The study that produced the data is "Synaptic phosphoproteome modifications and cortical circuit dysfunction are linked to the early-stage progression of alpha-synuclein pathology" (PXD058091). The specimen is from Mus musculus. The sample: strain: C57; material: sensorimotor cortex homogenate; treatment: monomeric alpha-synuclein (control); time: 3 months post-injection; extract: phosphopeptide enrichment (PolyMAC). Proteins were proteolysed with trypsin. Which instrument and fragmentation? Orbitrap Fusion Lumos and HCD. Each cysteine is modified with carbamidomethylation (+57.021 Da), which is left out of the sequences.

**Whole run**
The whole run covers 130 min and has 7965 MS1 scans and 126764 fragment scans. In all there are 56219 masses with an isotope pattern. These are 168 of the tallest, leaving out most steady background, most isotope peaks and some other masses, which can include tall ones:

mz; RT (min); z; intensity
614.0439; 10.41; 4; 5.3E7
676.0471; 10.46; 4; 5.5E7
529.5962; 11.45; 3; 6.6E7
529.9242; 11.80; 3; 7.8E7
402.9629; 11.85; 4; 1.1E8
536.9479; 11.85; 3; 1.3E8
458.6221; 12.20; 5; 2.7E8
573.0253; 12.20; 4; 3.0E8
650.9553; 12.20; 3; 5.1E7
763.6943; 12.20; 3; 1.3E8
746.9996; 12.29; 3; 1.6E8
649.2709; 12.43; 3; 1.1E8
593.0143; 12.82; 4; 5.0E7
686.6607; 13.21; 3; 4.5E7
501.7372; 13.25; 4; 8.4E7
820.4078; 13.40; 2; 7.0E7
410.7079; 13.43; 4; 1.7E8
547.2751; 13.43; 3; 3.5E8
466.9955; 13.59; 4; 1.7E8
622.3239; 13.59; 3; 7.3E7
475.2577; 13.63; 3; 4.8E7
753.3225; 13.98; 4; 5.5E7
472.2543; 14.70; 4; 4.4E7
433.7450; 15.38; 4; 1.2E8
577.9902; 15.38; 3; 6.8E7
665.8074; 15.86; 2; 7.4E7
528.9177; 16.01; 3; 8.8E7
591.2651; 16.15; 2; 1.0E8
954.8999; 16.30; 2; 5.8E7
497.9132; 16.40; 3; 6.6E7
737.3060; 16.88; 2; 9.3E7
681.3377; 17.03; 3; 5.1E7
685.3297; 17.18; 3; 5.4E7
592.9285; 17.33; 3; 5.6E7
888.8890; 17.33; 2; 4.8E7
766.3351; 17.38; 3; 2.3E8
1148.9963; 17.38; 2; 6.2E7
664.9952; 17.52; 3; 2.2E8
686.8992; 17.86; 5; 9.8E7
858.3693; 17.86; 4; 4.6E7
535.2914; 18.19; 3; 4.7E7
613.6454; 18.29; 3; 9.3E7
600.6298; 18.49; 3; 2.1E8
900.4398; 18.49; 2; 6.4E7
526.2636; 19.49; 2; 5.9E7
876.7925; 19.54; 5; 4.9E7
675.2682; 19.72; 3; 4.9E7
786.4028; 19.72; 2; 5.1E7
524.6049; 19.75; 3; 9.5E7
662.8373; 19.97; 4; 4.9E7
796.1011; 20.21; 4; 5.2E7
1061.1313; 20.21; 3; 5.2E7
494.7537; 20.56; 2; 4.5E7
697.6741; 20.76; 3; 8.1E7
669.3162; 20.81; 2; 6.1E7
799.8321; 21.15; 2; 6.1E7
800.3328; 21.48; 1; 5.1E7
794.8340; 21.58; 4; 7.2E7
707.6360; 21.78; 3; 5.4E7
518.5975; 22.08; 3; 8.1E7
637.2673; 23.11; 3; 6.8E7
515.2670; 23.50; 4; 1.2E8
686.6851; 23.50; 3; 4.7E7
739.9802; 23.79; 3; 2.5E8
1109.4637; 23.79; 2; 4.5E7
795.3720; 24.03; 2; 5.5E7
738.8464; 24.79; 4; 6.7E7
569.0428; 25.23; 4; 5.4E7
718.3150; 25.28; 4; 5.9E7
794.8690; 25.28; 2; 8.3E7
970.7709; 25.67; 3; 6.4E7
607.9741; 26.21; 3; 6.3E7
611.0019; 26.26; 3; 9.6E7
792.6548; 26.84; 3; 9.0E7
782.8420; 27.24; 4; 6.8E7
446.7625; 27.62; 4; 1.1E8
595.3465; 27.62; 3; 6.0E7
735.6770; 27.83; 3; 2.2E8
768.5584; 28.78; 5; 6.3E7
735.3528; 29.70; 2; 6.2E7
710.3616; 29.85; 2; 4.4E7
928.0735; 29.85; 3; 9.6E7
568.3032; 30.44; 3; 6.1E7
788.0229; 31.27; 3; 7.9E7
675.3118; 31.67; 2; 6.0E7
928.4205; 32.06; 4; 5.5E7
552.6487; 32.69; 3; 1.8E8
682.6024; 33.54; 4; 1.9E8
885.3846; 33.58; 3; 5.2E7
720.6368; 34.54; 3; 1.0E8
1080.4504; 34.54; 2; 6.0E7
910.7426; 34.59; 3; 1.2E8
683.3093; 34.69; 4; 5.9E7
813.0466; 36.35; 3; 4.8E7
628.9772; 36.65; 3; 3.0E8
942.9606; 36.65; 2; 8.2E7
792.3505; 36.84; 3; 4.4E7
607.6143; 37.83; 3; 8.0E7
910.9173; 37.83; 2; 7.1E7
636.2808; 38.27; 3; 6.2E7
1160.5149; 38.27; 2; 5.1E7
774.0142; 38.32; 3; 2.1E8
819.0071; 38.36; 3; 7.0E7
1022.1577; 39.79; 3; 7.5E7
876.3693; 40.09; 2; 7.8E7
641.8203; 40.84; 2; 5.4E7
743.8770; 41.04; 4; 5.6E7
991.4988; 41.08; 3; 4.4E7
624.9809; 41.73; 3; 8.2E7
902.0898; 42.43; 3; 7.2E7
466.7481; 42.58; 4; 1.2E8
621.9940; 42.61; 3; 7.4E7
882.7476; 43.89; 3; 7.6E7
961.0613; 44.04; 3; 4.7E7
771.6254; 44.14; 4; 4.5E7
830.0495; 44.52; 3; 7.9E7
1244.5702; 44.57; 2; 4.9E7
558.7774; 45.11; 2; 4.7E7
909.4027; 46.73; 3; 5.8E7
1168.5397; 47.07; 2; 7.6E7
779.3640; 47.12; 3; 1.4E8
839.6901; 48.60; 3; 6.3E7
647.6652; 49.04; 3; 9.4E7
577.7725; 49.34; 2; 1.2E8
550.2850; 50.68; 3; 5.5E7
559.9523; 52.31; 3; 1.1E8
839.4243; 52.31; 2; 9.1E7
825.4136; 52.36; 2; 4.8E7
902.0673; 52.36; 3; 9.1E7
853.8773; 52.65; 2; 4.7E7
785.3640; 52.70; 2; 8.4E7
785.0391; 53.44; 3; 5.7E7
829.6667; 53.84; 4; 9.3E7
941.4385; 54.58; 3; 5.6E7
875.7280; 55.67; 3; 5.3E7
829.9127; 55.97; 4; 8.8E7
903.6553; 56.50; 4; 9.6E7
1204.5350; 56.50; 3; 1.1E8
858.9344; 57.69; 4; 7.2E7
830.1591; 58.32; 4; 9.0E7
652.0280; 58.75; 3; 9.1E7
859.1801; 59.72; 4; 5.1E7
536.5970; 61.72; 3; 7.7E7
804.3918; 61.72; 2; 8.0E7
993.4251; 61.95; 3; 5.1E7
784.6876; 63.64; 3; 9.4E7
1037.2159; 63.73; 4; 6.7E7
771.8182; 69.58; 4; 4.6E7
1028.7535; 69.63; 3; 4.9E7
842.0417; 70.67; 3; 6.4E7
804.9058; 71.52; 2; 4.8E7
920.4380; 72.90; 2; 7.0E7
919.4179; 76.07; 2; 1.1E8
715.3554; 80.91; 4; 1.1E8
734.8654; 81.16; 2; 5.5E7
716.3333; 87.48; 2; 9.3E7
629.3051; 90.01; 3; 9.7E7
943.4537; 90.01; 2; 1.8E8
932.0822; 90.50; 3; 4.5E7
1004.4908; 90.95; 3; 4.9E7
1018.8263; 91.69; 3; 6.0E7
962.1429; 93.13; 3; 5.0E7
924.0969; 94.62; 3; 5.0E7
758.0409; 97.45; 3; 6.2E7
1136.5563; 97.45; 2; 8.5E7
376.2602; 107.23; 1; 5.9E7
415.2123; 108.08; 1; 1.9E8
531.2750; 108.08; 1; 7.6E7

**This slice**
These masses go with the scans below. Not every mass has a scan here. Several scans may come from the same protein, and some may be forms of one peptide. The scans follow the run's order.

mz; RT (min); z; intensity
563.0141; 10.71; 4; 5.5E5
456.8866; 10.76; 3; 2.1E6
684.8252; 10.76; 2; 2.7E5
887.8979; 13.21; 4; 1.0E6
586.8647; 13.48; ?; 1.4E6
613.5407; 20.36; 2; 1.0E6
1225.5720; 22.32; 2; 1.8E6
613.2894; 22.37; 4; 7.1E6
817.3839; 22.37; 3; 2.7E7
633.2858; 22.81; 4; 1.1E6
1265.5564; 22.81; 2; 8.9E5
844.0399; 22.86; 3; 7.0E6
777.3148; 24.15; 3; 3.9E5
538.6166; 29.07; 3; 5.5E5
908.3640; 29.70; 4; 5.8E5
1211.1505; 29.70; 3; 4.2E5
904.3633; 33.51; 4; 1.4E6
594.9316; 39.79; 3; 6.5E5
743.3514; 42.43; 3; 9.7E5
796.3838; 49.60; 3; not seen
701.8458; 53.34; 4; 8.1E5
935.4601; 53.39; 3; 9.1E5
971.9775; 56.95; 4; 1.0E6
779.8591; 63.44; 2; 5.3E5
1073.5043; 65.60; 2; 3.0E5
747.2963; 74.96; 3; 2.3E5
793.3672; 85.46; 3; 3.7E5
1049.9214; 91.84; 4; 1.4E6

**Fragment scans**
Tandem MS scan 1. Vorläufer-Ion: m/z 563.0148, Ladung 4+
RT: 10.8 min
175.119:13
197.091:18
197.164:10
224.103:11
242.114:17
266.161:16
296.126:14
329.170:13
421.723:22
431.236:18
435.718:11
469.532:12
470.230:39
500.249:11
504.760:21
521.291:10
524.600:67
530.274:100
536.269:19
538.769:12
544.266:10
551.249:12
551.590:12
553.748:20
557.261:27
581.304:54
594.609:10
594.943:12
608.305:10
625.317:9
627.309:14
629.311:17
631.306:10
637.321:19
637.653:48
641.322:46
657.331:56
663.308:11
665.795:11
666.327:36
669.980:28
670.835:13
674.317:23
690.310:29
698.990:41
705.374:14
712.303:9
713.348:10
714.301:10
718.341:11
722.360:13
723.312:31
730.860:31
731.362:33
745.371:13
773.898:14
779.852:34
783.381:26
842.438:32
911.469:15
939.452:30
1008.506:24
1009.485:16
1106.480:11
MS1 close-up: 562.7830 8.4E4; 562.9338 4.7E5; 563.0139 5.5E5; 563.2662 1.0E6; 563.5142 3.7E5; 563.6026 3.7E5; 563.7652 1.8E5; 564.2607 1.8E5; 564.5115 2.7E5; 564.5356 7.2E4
Assigned peaks:
y(1): 175.12
y(3): 431.24
y(5): 657.33
y(5)^2+: 329.17
y(11)^2+: 690.31
y(14)^3+: 594.61
y(16)^3+: 669.98
y(17)^3+: 698.99
b(3): 242.11
b(8)^2+: 435.72
y(7)-H3PO4: 783.38
y(8)-H3PO4: 911.47
y(11)-H3PO4^2+: 641.32
y(12)-H3PO4^2+: 705.37
y(13)-H3PO4^2+: 773.90
b(3)-H2O: 224.10
internal-PEHHK: 629.31
y(14)^3+ M+1: 594.94
Call: GPSPEHHKPLCKGS[+79.9663]PEQQR (very strong)
Protein: Coiled-coil domain-containing protein 85A (Ccdc85a, Q5SP85)

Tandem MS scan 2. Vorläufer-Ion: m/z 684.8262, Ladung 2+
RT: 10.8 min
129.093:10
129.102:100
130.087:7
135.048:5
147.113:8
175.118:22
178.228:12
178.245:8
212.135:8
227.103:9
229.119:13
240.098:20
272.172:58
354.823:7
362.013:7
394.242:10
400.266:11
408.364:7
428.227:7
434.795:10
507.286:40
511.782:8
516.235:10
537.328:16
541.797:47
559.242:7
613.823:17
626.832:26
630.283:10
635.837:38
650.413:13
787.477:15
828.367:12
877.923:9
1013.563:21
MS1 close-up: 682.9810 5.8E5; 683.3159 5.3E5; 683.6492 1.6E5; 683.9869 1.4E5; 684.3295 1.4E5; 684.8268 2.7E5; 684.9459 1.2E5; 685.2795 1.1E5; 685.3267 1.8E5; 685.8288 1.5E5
Assigned peaks:
y(1): 175.12
y(2): 272.17
y(3): 400.27
y(4): 537.33
y(5): 650.41
y(6): 787.48
y(6)^2+: 394.24
y(8): 1013.56
y(8)^2+: 507.29
y(9)-H3PO4^2+: 541.80
parent-H3PO4^2+: 635.84
internal-PE: 227.10
Call: STS[+79.9663]PEHLHKPR (strong)
Protein: Coiled-coil domain-containing protein 85A (Ccdc85a, Q5SP85)

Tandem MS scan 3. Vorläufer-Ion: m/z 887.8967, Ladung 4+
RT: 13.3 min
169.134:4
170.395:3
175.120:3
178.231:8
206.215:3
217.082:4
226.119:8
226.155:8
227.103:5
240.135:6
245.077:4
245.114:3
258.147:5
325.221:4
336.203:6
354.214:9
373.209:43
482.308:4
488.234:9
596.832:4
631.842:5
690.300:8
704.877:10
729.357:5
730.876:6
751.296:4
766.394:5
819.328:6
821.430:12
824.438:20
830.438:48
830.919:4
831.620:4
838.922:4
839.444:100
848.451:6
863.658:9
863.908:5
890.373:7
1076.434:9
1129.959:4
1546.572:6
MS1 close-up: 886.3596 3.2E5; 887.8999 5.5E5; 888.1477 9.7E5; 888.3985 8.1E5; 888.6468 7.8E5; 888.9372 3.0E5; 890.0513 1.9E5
Assigned peaks:
y(3): 373.21
y(4): 488.23
y(6): 690.30
y(7): 819.33
y(8): 890.37
y(10): 1076.43
b(2): 226.16
b(3): 354.21
b(4): 482.31
b(10)^2+: 596.83
b(15)^2+: 824.44
y(2)-H2O: 258.15
y(15)-H3PO4: 1546.57
y(22)-H3PO4^2+: 1129.96
b(3)-H2O: 336.20
b(11)-NH3^2+: 631.84
internal-KPV: 325.22
Call: KPQKPVKEEQSGPVDEKGNDS[+79.9663]DGEAESDDPEK (strong)
Protein: Vacuolar protein sorting-associated protein 4B (Vps4b, P46467)

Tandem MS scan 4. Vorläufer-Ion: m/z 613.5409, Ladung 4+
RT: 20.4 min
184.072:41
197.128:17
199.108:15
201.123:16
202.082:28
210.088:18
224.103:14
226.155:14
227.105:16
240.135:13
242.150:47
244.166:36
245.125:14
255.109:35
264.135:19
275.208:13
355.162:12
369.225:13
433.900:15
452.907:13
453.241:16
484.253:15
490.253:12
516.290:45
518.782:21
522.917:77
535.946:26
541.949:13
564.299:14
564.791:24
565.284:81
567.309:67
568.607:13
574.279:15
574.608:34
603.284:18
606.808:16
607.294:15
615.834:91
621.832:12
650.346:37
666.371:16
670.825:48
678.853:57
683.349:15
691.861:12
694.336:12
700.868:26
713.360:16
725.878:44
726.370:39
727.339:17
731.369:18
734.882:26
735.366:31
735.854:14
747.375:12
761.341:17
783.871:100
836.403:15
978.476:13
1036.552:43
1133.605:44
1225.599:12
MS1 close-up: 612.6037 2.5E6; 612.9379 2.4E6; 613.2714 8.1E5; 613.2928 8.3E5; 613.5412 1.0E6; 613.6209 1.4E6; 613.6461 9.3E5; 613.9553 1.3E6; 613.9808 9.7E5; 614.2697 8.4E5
Assigned peaks:
y(5): 603.28
y(6): 731.37
y(12)^2+: 678.85
y(12)^3+: 452.91
y(6)-H2O: 713.36
a(3): 244.17
y(12)^3+ M+1: 453.24
Call: LGTGGGGSPDKS[+79.9663]PSAQELKEQGNR at M+1 (very weak) / LGTGGGGS[+79.9663]PDKSPSAQELKEQGNR at M+1 (very weak)
Protein: E3 ubiquitin-protein ligase CHIP (Stub1, Q9WUD1), if the peptide is right

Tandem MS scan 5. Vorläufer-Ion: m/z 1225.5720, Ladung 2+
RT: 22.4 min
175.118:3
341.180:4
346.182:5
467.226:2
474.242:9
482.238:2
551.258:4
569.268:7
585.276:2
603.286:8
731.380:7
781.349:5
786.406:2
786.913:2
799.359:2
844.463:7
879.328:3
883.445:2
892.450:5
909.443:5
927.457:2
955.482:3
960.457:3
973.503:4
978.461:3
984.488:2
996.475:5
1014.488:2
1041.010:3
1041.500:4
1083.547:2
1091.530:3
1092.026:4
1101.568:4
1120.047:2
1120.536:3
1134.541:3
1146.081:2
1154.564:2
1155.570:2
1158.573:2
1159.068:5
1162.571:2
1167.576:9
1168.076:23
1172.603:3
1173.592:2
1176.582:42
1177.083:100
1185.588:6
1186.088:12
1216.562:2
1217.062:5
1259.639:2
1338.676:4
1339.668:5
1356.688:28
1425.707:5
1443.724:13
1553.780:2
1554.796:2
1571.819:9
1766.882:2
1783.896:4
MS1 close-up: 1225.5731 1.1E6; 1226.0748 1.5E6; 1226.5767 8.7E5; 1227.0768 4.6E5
Assigned peaks:
y(1): 175.12
y(3): 346.18
y(4): 474.24
y(5): 603.29
y(6): 731.38
y(7): 844.46
y(8): 973.50
y(9): 1101.57
y(10): 1172.60
y(11): 1259.64
y(12): 1356.69
y(13): 1443.72
y(14): 1571.82
y(14)^2+: 786.41
y(16): 1783.90
y(16)^2+: 892.45
b(10): 879.33
y(5)-H2O: 585.28
y(9)-H2O: 1083.55
y(10)-NH3: 1155.57
y(12)-H2O: 1338.68
y(12)-NH3: 1339.67
y(13)-H2O: 1425.71
y(14)-NH3: 1554.80
y(16)-NH3: 1766.88
y(16)-H2O^2+: 883.45
y(21)-H3PO4^2+: 1041.01
y(22)-H3PO4^2+: 1091.53
y(23)-H3PO4^2+: 1120.05
b(7)-H2O: 482.24
b(8)-H3PO4: 569.27
b(10)-H3PO4: 781.35
b(11)-H3PO4: 909.44
b(12)-H3PO4: 996.48
parent-H3PO4^2+: 1176.58
parent-H2O^2+: 1216.56
parent-NH3^2+: 1217.06
internal-PDK: 341.18
y(14)^2+ M+1: 786.91
y(22)-H3PO4^2+ M+1: 1092.03
parent-H3PO4^2+ M+1: 1177.08
Call: LGTGGGGS[+79.9663]PDKSPSAQELKEQGNR (very strong)
Protein: E3 ubiquitin-protein ligase CHIP (Stub1, Q9WUD1)

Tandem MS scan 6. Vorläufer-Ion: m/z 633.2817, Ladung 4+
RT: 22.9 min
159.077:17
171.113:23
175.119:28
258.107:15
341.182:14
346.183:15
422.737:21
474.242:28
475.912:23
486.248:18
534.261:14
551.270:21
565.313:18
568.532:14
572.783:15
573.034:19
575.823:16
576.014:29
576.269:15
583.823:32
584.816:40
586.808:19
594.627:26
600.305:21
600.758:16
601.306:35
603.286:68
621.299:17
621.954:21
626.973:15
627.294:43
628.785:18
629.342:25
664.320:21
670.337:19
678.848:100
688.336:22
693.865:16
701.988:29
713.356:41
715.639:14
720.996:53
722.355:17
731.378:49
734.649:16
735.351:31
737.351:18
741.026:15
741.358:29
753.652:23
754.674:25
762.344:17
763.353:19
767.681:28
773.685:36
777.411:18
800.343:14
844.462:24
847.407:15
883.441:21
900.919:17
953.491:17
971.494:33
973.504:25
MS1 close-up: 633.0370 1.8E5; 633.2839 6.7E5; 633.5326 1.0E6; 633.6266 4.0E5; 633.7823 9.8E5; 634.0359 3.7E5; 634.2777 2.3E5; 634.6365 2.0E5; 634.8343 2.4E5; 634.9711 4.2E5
Against scan 5, this peptide measures about 79.97 Da heavier. Recurring here: that scan's y(1), y(3), y(4), y(5), y(6), y(7) and y(8).
Assigned peaks:
y(1): 175.12
y(3): 346.18
y(4): 474.24
y(5): 603.29
y(6): 731.38
y(7): 844.46
y(7)^2+: 422.74
y(8): 973.50
y(10)^2+: 586.81
y(12)^2+: 678.85
y(13)^2+: 762.34
y(14)^3+: 551.27
y(16)^3+: 621.95
y(19)^3+: 715.64
y(20)^3+: 734.65
y(21)^3+: 753.65
b(2): 171.11
y(12)-NH3^2+: 670.34
y(14)-H3PO4^2+: 777.41
y(16)-H3PO4^2+: 883.44
parent-H2O^4+: 628.79
internal-PDK: 341.18
Call: LGTGGGGS[+79.9663]PDKS[+79.9663]PSAQELKEQGNR (strong) / LGT[+79.9663]GGGGSPDKS[+79.9663]PSAQELKEQGNR (very weak)
Protein: E3 ubiquitin-protein ligase CHIP (Stub1, Q9WUD1)

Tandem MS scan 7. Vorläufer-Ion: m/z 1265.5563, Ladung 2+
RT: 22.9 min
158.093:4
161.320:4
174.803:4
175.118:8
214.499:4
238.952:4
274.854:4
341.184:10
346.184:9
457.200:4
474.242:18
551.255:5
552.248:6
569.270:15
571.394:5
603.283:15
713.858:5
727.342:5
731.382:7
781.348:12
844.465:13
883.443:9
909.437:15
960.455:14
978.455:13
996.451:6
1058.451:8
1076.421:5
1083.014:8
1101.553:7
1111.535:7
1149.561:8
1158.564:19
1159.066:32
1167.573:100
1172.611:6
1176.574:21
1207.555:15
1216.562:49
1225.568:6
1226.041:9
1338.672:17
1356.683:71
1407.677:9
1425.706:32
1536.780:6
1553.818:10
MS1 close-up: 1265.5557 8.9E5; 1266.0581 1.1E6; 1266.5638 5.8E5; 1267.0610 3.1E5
The same neutral mass as scan 6, at another charge and at about the same time. Shared peaks include that scan's y(1), y(3), y(4), y(5), y(6) and y(7).
Assigned peaks:
y(1): 175.12
y(3): 346.18
y(4): 474.24
y(5): 603.28
y(6): 731.38
y(7): 844.47
y(9): 1101.55
y(10): 1172.61
y(12): 1356.68
y(1)-NH3: 158.09
y(12)-H2O: 1338.67
y(13)-H3PO4: 1425.71
y(14)-H3PO4: 1553.82
y(16)-H3PO4^2+: 883.44
b(8)-H3PO4: 569.27
b(10)-H3PO4: 781.35
b(11)-H3PO4: 909.44
parent-H3PO4^2+: 1216.56
internal-PDK: 341.18
Call: LGTGGGGS[+79.9663]PDKS[+79.9663]PSAQELKEQGNR (strong) / LGT[+79.9663]GGGGSPDKS[+79.9663]PSAQELKEQGNR (very weak)
Protein: E3 ubiquitin-protein ligase CHIP (Stub1, Q9WUD1)

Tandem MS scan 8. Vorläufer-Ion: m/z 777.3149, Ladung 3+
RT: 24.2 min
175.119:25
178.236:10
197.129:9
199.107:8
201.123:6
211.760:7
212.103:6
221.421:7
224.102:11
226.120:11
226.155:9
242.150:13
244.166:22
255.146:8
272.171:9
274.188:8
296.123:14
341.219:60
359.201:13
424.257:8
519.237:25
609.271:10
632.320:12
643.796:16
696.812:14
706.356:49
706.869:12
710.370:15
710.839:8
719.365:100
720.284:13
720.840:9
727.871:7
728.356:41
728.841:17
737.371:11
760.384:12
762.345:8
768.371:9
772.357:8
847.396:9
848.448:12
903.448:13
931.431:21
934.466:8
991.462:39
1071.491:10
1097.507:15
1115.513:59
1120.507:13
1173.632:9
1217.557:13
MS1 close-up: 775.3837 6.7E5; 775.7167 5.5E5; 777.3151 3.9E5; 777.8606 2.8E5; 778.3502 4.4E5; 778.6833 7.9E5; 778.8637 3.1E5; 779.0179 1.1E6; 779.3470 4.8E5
Assigned peaks:
y(1): 175.12
y(2): 272.17
y(3): 359.20
y(4): 519.24
y(5): 632.32
y(6): 760.38
y(7): 847.40
y(9): 991.46
y(10): 1120.51
y(11): 1217.56
y(11)^2+: 609.27
y(2)-NH3: 255.15
y(12)-H3PO4^2+: 643.80
y(14)-H3PO4^2+: 720.84
internal-APG: 226.12
Call: ASGSGSCNAPGS[+79.9663]PEGSSQLCSPR (strong)
Protein: Bridging integrator 2 (Bin2, D3Z6Q9)

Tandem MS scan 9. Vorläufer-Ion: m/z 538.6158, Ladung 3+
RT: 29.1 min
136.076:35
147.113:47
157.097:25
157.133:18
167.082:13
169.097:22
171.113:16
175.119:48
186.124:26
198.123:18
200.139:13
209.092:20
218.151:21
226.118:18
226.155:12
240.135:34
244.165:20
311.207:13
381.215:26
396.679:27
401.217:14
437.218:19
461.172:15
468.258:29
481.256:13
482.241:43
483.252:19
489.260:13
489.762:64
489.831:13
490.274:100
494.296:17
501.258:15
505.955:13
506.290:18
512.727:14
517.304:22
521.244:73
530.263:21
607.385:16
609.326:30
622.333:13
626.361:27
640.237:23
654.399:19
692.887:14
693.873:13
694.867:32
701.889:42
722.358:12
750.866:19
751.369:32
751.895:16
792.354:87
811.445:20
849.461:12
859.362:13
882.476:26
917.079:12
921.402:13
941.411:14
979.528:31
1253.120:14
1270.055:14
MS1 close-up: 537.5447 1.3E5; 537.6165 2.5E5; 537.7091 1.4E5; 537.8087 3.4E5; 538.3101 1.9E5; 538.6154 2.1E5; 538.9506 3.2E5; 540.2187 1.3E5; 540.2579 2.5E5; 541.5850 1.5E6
Assigned peaks:
y(1): 147.11
y(2): 218.15
y(3): 381.22
y(4): 494.30
y(5): 607.39
y(9)^2+: 517.30
y(12)^2+: 722.36
y(13)^2+: 750.87
b(2): 171.11
y(2)-H2O: 200.14
y(11)-H3PO4^2+: 609.33
y(13)-H3PO4^2+: 701.89
b(5)-H3PO4: 483.25
parent-H3PO4^3+: 505.96
Imm-Y: 136.08
parent-H3PO4^3+ M+1: 506.29
y(13)^2+ M+1: 751.37
Call: LGKDS[+79.9663]PSNKLLYAK (strong)
Protein: Plexin-A4 (Plxna4, Q80UG2) (or a close relative)

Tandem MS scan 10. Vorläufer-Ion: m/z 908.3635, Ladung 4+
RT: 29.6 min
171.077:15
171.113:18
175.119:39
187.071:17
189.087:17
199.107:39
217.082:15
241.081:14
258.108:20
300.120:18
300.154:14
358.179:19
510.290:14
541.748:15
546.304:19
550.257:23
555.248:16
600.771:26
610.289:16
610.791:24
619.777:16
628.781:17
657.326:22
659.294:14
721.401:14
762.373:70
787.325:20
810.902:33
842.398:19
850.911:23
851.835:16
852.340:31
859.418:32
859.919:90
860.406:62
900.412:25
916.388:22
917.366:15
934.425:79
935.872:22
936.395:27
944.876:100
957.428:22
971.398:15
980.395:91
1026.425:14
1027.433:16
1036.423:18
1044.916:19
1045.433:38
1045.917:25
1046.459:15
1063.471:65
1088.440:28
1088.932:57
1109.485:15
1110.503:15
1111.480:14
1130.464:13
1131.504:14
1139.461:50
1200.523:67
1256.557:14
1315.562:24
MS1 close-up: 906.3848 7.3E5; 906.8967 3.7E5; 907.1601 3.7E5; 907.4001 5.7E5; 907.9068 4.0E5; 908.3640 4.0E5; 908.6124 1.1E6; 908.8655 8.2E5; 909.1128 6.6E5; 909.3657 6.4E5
Assigned peaks:
y(1): 175.12
y(4): 546.30
y(6): 762.37
y(8): 934.43
y(9): 1063.47
y(10): 1200.52
y(10)^2+: 600.77
y(11): 1315.56
y(13)^2+: 787.33
y(14)^2+: 851.84
y(16)^2+: 944.88
y(17)^2+: 980.40
y(18)^2+: 1044.92
y(19)^2+: 1088.44
b(2): 199.11
b(3): 300.15
b(5): 510.29
b(6): 657.33
b(8): 842.40
b(9): 957.43
y(9)-NH3: 1046.46
y(16)-H2O^2+: 935.87
y(17)-H2O^2+: 971.40
b(12)-H3PO4: 1256.56
a(2): 171.11
internal-TS-H2O: 171.08
internal-GE: 187.07
internal-TS: 189.09
internal-SE: 217.08
internal-EAG: 258.11
internal-PLM[+15.9949]: 358.18
y(14)^2+ M+1: 852.34
Call: TPTPLM[+15.9949]ANDS[+79.9663]TETSEAGEEEEDHEGDSENKER (weak) / TPTPLM[+15.9949]ANDST[+79.9663]ETSEAGEEEEDHEGDSENKER (very weak) / TPTPLM[+15.9949]ANDSTET[+79.9663]SEAGEEEEDHEGDSENKER (very weak) / TPTPLM[+15.9949]ANDSTETS[+79.9663]EAGEEEEDHEGDSENKER (very weak)
Protein: Synaptic vesicle membrane protein VAT-1 homolog-like (Vat1l, Q80TB8)

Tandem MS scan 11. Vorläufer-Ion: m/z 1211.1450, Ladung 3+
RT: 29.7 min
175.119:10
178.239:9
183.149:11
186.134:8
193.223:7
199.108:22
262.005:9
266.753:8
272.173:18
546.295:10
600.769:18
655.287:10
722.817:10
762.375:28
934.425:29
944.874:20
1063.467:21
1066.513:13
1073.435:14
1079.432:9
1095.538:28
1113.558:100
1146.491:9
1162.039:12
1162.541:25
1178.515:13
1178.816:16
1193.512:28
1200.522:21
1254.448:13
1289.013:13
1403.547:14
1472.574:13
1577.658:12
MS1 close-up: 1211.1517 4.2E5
Assigned peaks:
y(1): 175.12
y(4): 546.30
y(6): 762.38
y(8): 934.43
y(9): 1063.47
y(10): 1200.52
y(10)^2+: 600.77
y(16)^2+: 944.87
b(2): 199.11
y(19)-H3PO4^2+: 1079.43
Call: TPTPLM[+15.9949]ANDSTETS[+79.9663]EAGEEEEDHEGDSENKER at M+1 (weak) / TPT[+79.9663]PLM[+15.9949]ANDSTETSEAGEEEEDHEGDSENKER at M+1 (very weak) / TPTPLM[+15.9949]ANDS[+79.9663]TETSEAGEEEEDHEGDSENKER at M+1 (very weak) / TPT[+79.9663]PLM[+15.9949]AN[+0.9840]DSTETSEAGEEEEDHEGDSENKER (very weak)
Protein: Synaptic vesicle membrane protein VAT-1 homolog-like (Vat1l, Q80TB8), if the peptide is right

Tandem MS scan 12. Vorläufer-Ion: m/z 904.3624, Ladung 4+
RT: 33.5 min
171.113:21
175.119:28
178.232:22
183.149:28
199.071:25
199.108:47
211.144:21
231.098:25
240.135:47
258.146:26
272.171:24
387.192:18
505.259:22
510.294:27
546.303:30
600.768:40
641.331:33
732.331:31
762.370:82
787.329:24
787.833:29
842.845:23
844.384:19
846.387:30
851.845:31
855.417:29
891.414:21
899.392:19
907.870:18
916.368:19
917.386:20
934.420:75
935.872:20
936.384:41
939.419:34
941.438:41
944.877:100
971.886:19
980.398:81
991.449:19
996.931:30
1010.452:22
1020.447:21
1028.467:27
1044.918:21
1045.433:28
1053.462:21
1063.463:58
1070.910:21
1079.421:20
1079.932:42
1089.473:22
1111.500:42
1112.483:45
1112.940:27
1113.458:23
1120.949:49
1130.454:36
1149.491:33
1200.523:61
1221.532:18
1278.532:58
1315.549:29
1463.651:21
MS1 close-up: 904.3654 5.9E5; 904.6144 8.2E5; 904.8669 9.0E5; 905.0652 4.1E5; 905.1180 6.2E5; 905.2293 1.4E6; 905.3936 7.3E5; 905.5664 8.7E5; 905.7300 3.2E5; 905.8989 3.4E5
Assigned peaks:
y(1): 175.12
y(4): 546.30
y(6): 762.37
y(8): 934.42
y(9): 1063.46
y(10): 1200.52
y(10)^2+: 600.77
y(11): 1315.55
y(13)^2+: 787.33
y(14)^2+: 851.85
y(15)^2+: 916.37
y(16)^2+: 944.88
y(17)^2+: 980.40
y(18)^2+: 1044.92
b(2): 199.11
b(5): 510.29
b(6): 641.33
b(9): 941.44
b(10): 1028.47
y(8)-NH3: 917.39
y(14)-H2O^2+: 842.85
y(16)-H2O^2+: 935.87
y(17)-NH3^2+: 971.89
y(19)-H3PO4^2+: 1079.42
b(10)-H2O: 1010.45
b(11)-H2O: 1111.50
b(11)-NH3: 1112.48
a(2): 171.11
internal-PL-CO: 183.15
internal-PL: 211.14
internal-TE: 231.10
internal-KE-H2O: 240.14
internal-KE: 258.15
y(13)^2+ M+1: 787.83
y(19)-H3PO4^2+ M+1: 1079.93
Call: TPTPLMANDSTETS[+79.9663]EAGEEEEDHEGDSENKER (moderate) / TPTPLMANDSTET[+79.9663]SEAGEEEEDHEGDSENKER (very weak) / TPTPLMANDS[+79.9663]TETSEAGEEEEDHEGDSENKER (very weak) / TPTPLMANDST[+79.9663]ETSEAGEEEEDHEGDSENKER (very weak)
Protein: Synaptic vesicle membrane protein VAT-1 homolog-like (Vat1l, Q80TB8)

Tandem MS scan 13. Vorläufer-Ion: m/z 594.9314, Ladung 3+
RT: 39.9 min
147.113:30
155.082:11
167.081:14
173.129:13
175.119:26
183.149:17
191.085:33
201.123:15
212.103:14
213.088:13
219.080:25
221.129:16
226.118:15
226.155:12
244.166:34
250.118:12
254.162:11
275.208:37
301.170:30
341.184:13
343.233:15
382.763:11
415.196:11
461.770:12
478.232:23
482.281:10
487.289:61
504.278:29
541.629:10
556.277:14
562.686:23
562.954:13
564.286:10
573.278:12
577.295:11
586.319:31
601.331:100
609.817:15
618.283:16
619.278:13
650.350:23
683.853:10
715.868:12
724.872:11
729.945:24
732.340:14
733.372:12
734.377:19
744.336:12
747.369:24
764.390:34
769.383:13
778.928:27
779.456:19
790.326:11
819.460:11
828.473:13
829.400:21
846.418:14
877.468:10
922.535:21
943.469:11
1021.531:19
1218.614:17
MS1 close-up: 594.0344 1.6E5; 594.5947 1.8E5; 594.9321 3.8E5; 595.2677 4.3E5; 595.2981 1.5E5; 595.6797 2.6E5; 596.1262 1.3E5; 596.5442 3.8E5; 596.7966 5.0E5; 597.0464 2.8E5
Assigned peaks:
y(1): 147.11
y(2): 275.21
y(4): 487.29
y(5): 650.35
y(6): 764.39
y(7): 877.47
y(9): 1021.53
y(13)^2+: 732.34
b(2): 219.08
y(6)-NH3: 747.37
y(12)-H3PO4: 1218.61
y(12)-H3PO4^2+: 609.82
y(15)-H3PO4^2+: 769.38
b(2)-CH4SO: 155.08
a(2): 191.09
internal-PDK: 341.18
internal-SINY: 478.23
Call: M[+15.9949]ATFGS[+79.9663]AGSINYPDKK (strong)
Protein: SLIT-ROBO Rho GTPase-activating protein 3 (Srgap3, Q812A2)

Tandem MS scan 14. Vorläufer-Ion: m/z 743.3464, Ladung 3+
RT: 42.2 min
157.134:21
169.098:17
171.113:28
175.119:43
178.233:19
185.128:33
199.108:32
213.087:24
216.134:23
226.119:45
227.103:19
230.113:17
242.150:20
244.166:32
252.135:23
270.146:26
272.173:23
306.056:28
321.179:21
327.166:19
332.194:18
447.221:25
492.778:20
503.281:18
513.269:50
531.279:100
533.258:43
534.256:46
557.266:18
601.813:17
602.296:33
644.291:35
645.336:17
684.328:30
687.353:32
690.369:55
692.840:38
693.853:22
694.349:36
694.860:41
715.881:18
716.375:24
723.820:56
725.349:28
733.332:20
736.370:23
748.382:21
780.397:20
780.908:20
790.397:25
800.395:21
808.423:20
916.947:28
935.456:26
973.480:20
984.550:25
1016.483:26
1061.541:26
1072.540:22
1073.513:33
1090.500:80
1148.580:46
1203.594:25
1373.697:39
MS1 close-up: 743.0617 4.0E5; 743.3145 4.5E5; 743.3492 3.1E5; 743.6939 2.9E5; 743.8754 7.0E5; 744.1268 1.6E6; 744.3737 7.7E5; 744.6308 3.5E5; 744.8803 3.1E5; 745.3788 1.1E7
Assigned peaks: no ion series assigned
Call: not identified

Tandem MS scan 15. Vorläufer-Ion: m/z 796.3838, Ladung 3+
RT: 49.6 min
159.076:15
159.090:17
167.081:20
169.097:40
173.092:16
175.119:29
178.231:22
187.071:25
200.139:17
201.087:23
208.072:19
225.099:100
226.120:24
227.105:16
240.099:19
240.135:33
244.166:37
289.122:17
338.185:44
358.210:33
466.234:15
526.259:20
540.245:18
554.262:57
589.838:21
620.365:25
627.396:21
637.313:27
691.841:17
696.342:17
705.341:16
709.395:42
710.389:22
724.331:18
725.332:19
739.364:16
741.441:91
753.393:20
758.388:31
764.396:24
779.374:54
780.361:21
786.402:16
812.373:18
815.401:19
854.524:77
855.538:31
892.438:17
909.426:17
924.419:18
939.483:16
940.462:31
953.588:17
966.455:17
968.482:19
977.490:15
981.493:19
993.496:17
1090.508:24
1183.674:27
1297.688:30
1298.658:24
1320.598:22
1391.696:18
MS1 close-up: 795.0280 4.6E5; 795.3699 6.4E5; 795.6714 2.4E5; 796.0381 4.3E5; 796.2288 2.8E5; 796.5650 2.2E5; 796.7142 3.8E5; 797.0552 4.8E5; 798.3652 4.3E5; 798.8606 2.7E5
Assigned peaks:
y(3): 358.21
y(5): 627.40
y(6): 741.44
y(7): 854.52
y(8): 953.59
b(2): 225.10
b(3): 338.19
b(6): 637.31
b(7): 724.33
b(11)-H3PO4^2+: 554.26
a(7): 696.34
Call: SHLGQNSSS[+79.9663]LNGGDVINLRPNK (weak) / SHLGQNSS[+79.9663]SLNGGDVINLRPNK (very weak) / SHLGQNS[+79.9663]SSLNGGDVINLRPNK (very weak)
Protein: Ras-related protein Rab-23 (Rab23, P35288)

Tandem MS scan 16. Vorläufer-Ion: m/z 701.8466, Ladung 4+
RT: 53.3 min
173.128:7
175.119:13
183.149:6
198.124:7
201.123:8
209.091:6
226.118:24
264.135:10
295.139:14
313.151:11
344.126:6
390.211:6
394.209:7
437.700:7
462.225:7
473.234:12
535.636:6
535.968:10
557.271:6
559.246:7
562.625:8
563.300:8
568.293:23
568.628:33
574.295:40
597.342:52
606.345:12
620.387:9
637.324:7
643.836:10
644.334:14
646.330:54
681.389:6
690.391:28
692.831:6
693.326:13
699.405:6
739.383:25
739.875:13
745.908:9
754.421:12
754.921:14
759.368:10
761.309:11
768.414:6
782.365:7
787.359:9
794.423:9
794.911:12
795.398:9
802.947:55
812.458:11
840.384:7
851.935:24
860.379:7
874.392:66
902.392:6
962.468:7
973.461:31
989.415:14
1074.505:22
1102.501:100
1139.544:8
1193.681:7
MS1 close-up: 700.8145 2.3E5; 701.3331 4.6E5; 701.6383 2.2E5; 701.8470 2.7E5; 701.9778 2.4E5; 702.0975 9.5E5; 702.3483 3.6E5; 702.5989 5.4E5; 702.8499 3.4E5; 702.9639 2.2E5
Assigned peaks:
y(1): 175.12
y(3): 390.21
y(5): 574.30
y(11)^2+: 646.33
y(13)^2+: 739.38
y(15)^2+: 851.94
y(15)^3+: 568.29
y(17)^3+: 644.33
b(2): 201.12
b(7): 759.37
b(8): 874.39
b(8)^2+: 437.70
b(9): 973.46
b(10): 1102.50
y(5)-NH3: 557.27
y(11)-H3PO4: 1193.68
y(11)-H3PO4^2+: 597.34
y(11)-H2O^2+: 637.32
y(13)-H3PO4^2+: 690.39
y(14)-H3PO4^2+: 754.42
y(15)-H3PO4^2+: 802.95
a(2): 173.13
a(10): 1074.51
internal-PQ-CO: 198.12
internal-PQ: 226.12
internal-PQS-H2O: 295.14
internal-PQS: 313.15
y(15)^3+ M+1: 568.63
y(14)-H3PO4^2+ M+1: 754.92
Call: LSN[+0.9840]GRTEDVEPQSVPLLARS[+79.9663]PSTNR (strong)
Protein: Receptor-type tyrosine-protein phosphatase alpha (Ptpra, P18052)

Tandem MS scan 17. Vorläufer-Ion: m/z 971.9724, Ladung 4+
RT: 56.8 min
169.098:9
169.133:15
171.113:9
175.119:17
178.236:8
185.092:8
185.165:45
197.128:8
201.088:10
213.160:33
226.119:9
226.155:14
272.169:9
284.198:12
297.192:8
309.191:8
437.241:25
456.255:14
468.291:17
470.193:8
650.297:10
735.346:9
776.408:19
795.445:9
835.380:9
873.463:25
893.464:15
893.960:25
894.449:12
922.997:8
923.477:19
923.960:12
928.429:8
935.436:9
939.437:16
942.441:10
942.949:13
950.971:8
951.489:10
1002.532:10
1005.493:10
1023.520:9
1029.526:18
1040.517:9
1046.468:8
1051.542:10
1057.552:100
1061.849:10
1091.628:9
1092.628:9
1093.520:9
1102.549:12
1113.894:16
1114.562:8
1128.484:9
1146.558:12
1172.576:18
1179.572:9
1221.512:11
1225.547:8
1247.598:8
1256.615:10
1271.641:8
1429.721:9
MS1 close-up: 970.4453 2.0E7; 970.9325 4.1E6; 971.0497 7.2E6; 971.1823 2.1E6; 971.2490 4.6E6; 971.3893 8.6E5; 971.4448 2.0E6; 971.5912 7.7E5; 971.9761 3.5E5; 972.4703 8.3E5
Assigned peaks:
y(1): 175.12
y(2): 272.17
y(8): 776.41
y(9): 873.46
y(9)^2+: 437.24
y(11): 1057.55
y(12): 1172.58
y(13): 1271.64
y(15): 1429.72
y(22)^3+: 735.35
b(2): 213.16
b(3): 284.20
y(11)-NH3: 1040.52
b(23)-H3PO4^2+: 1179.57
a(2): 185.17
internal-AGP: 226.12
Call: LVAEDSFAGPVLQEKPSASS[+79.9663]PQHSAVDPSPPAAGHAPR (weak) / LVAEDS[+79.9663]FAGPVLQEKPSASSPQHSAVDPSPPAAGHAPR (very weak) / LVAEDSFAGPVLQEKPSAS[+79.9663]SPQHSAVDPSPPAAGHAPR (very weak) / LVAEDSFAGPVLQEKPS[+79.9663]ASSPQHSAVDPSPPAAGHAPR (very weak)
Protein: Centrosomal protein of 104 kDa (Cep104, Q80V31)

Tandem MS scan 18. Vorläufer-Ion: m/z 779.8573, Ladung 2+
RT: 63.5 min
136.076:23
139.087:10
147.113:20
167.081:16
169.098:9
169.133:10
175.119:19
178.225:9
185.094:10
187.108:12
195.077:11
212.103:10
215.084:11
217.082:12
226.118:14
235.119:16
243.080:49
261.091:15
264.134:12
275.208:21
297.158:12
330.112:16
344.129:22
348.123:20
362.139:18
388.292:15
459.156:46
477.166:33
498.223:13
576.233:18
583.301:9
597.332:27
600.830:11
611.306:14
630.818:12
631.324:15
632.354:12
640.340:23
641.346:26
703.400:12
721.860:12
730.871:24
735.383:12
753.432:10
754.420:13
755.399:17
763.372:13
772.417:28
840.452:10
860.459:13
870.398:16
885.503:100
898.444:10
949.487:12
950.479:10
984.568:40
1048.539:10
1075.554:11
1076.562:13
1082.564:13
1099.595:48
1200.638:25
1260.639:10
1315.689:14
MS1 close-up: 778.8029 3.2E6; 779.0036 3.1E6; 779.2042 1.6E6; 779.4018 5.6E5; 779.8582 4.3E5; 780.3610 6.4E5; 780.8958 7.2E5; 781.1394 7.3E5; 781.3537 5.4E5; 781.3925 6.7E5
Assigned peaks:
y(1): 147.11
y(2): 275.21
y(3): 388.29
y(6): 703.40
y(7): 870.40
b(2): 261.09
b(3): 362.14
b(4): 477.17
b(5): 576.23
y(7)-H3PO4: 772.42
y(8)-H3PO4: 885.50
y(9)-H3PO4: 984.57
y(10)-H3PO4: 1099.60
y(11)-H3PO4: 1200.64
y(11)-H3PO4^2+: 600.83
b(2)-H2O: 243.08
b(3)-H2O: 344.13
b(4)-H2O: 459.16
parent-H3PO4^2+: 730.87
internal-TD: 217.08
internal-MTD-H2O: 330.11
internal-MTD: 348.12
Call: [+42.0106]-SMTDVLS[+79.9663]AEDIKK (very strong)
Protein: Parvalbumin alpha (Pvalb, P32848)

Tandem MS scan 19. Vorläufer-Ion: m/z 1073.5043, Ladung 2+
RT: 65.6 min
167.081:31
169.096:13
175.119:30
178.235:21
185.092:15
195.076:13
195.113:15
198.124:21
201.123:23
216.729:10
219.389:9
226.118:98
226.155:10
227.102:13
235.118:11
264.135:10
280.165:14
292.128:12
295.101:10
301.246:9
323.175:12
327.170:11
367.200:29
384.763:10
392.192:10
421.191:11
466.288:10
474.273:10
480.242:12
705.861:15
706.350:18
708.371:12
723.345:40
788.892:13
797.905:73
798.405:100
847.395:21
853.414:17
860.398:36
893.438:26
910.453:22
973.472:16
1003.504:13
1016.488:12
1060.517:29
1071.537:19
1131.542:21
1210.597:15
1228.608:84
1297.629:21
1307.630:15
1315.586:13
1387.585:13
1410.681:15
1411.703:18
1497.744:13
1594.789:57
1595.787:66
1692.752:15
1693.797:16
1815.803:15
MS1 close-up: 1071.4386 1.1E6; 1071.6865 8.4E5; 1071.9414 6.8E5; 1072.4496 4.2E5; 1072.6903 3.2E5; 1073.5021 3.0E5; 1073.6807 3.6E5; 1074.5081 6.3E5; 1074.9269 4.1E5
Assigned peaks:
y(1): 175.12
y(6): 723.35
y(7): 860.40
y(8): 973.47
y(9): 1060.52
y(10): 1131.54
y(11): 1228.61
y(15): 1692.75
y(11)-H2O: 1210.60
y(12)-H3PO4: 1297.63
y(13)-H3PO4^2+: 705.86
y(14)-H3PO4: 1497.74
y(15)-H3PO4: 1594.79
y(15)-H3PO4^2+: 797.91
y(17)-H3PO4^2+: 910.45
a(2): 201.12
y(15)-H3PO4^2+ M+1: 798.41
y(15)-H3PO4 M+1: 1595.79
Call: DLPQPSLS[+79.9663]PASLHSQGFER (very strong)
Protein: Oxysterol-binding protein-related protein 8 (Osbpl8, B9EJ86)

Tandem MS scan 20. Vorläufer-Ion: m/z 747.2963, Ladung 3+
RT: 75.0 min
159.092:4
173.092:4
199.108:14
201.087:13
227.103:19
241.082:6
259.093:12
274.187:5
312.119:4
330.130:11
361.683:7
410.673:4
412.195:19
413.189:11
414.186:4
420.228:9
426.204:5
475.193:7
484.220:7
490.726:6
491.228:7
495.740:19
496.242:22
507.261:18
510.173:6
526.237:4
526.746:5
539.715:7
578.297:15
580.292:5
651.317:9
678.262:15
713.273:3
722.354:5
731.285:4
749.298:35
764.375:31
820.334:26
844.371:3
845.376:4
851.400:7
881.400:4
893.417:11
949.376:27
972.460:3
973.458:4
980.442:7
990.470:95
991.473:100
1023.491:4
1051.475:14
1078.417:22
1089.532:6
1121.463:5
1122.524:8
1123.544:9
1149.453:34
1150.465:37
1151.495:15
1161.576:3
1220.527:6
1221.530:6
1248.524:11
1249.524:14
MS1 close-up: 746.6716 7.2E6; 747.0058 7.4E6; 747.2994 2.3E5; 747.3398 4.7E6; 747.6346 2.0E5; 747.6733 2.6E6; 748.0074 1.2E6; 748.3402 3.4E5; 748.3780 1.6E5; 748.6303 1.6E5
Assigned peaks: no ion series assigned
Call: no confident match

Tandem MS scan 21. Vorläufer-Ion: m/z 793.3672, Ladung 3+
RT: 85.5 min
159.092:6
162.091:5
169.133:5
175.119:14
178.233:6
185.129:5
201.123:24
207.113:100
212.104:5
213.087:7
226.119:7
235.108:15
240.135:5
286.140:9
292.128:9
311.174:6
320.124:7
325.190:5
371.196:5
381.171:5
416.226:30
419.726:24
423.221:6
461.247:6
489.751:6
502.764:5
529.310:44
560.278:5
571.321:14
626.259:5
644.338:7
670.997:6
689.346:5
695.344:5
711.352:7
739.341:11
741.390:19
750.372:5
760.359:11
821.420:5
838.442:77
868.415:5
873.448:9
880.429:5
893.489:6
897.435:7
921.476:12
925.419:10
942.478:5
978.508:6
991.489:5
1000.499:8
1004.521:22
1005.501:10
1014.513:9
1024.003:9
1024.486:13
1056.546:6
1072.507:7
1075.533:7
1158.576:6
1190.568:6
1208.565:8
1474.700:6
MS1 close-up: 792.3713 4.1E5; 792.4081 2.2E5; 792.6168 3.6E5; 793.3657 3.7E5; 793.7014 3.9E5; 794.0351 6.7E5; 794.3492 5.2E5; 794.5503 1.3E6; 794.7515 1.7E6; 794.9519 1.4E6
Assigned peaks:
y(1): 175.12
y(4): 416.23
y(5): 529.31
y(6): 644.34
y(7): 741.39
y(7)^2+: 371.20
y(8): 838.44
y(8)^2+: 419.73
b(2): 235.11
b(3): 292.13
y(8)-NH3: 821.42
y(9)-H3PO4: 921.48
y(9)-H3PO4^2+: 461.25
a(2): 207.11
internal-VT: 201.12
internal-PD: 213.09
Imm-W: 159.09
Call: SFGSGTELGHWVTT[+79.9663]PPDIPGSR (strong)
Protein: Mitochondrial outer membrane protein SLC25A46 (Slc25a46, Q9CQS4)

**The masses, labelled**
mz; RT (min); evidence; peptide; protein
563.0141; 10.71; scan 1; GPSPEHHKPLCKGS[+79.9663]PEQQR; Ccdc85a
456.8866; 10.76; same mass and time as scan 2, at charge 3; STS[+79.9663]PEHLHKPR; Ccdc85a
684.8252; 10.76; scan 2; STS[+79.9663]PEHLHKPR; Ccdc85a
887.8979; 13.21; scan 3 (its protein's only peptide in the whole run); KPQKPVKEEQSGPVDEKGNDS[+79.9663]DGEAESDDPEK; Vps4b (rests on one peptide)
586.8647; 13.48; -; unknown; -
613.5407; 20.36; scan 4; LGTGGGGSPDKS[+79.9663]PSAQELKEQGNR at M+1 (only a guess); Stub1, if the peptide is right
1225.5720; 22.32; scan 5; LGTGGGGS[+79.9663]PDKSPSAQELKEQGNR; Stub1
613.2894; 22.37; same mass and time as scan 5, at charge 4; LGTGGGGS[+79.9663]PDKSPSAQELKEQGNR; Stub1
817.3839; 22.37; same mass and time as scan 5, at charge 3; LGTGGGGS[+79.9663]PDKSPSAQELKEQGNR; Stub1
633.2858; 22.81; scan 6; LGTGGGGS[+79.9663]PDKS[+79.9663]PSAQELKEQGNR (site uncertain); Stub1
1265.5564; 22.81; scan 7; LGTGGGGS[+79.9663]PDKS[+79.9663]PSAQELKEQGNR (site uncertain); Stub1
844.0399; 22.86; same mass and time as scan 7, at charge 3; LGTGGGGS[+79.9663]PDKS[+79.9663]PSAQELKEQGNR (site uncertain); Stub1
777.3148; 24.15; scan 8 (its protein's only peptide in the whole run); ASGSGSCNAPGS[+79.9663]PEGSSQLCSPR; Bin2 (rests on one peptide)
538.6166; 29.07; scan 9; LGKDS[+79.9663]PSNKLLYAK; Plxna4 (or a close relative)
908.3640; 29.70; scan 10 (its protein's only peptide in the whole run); TPTPLM[+15.9949]ANDS[+79.9663]TETSEAGEEEEDHEGDSENKER (site uncertain); Vat1l (rests on one peptide)
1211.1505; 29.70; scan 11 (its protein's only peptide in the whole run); TPTPLM[+15.9949]ANDSTETS[+79.9663]EAGEEEEDHEGDSENKER at M+1 (only a guess); Vat1l, if the peptide is right (rests on one peptide)
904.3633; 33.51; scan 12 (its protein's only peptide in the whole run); TPTPLMANDSTETS[+79.9663]EAGEEEEDHEGDSENKER (site uncertain); Vat1l (rests on one peptide)
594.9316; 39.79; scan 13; M[+15.9949]ATFGS[+79.9663]AGSINYPDKK; Srgap3
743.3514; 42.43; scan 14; unknown; -
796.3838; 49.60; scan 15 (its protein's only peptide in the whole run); SHLGQNSSS[+79.9663]LNGGDVINLRPNK (site uncertain); Rab23 (rests on one peptide)
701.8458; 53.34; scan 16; LSN[+0.9840]GRTEDVEPQSVPLLARS[+79.9663]PSTNR; Ptpra
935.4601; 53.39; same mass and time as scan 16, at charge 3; LSN[+0.9840]GRTEDVEPQSVPLLARS[+79.9663]PSTNR; Ptpra
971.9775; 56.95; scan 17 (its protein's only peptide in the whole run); LVAEDSFAGPVLQEKPSASS[+79.9663]PQHSAVDPSPPAAGHAPR (site uncertain); Cep104 (rests on one peptide)
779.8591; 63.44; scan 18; [+42.0106]-SMTDVLS[+79.9663]AEDIKK; Pvalb
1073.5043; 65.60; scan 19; DLPQPSLS[+79.9663]PASLHSQGFER; Osbpl8
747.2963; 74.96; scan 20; unknown; -
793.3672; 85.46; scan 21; SFGSGTELGHWVTT[+79.9663]PPDIPGSR; Slc25a46
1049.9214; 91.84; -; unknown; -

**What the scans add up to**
- Scans 1 and 2: 2 peptides of Coiled-coil domain-containing protein 85A (Ccdc85a, Q5SP85). These scans cover residues 248-258 and 271-289 of its 500 residues.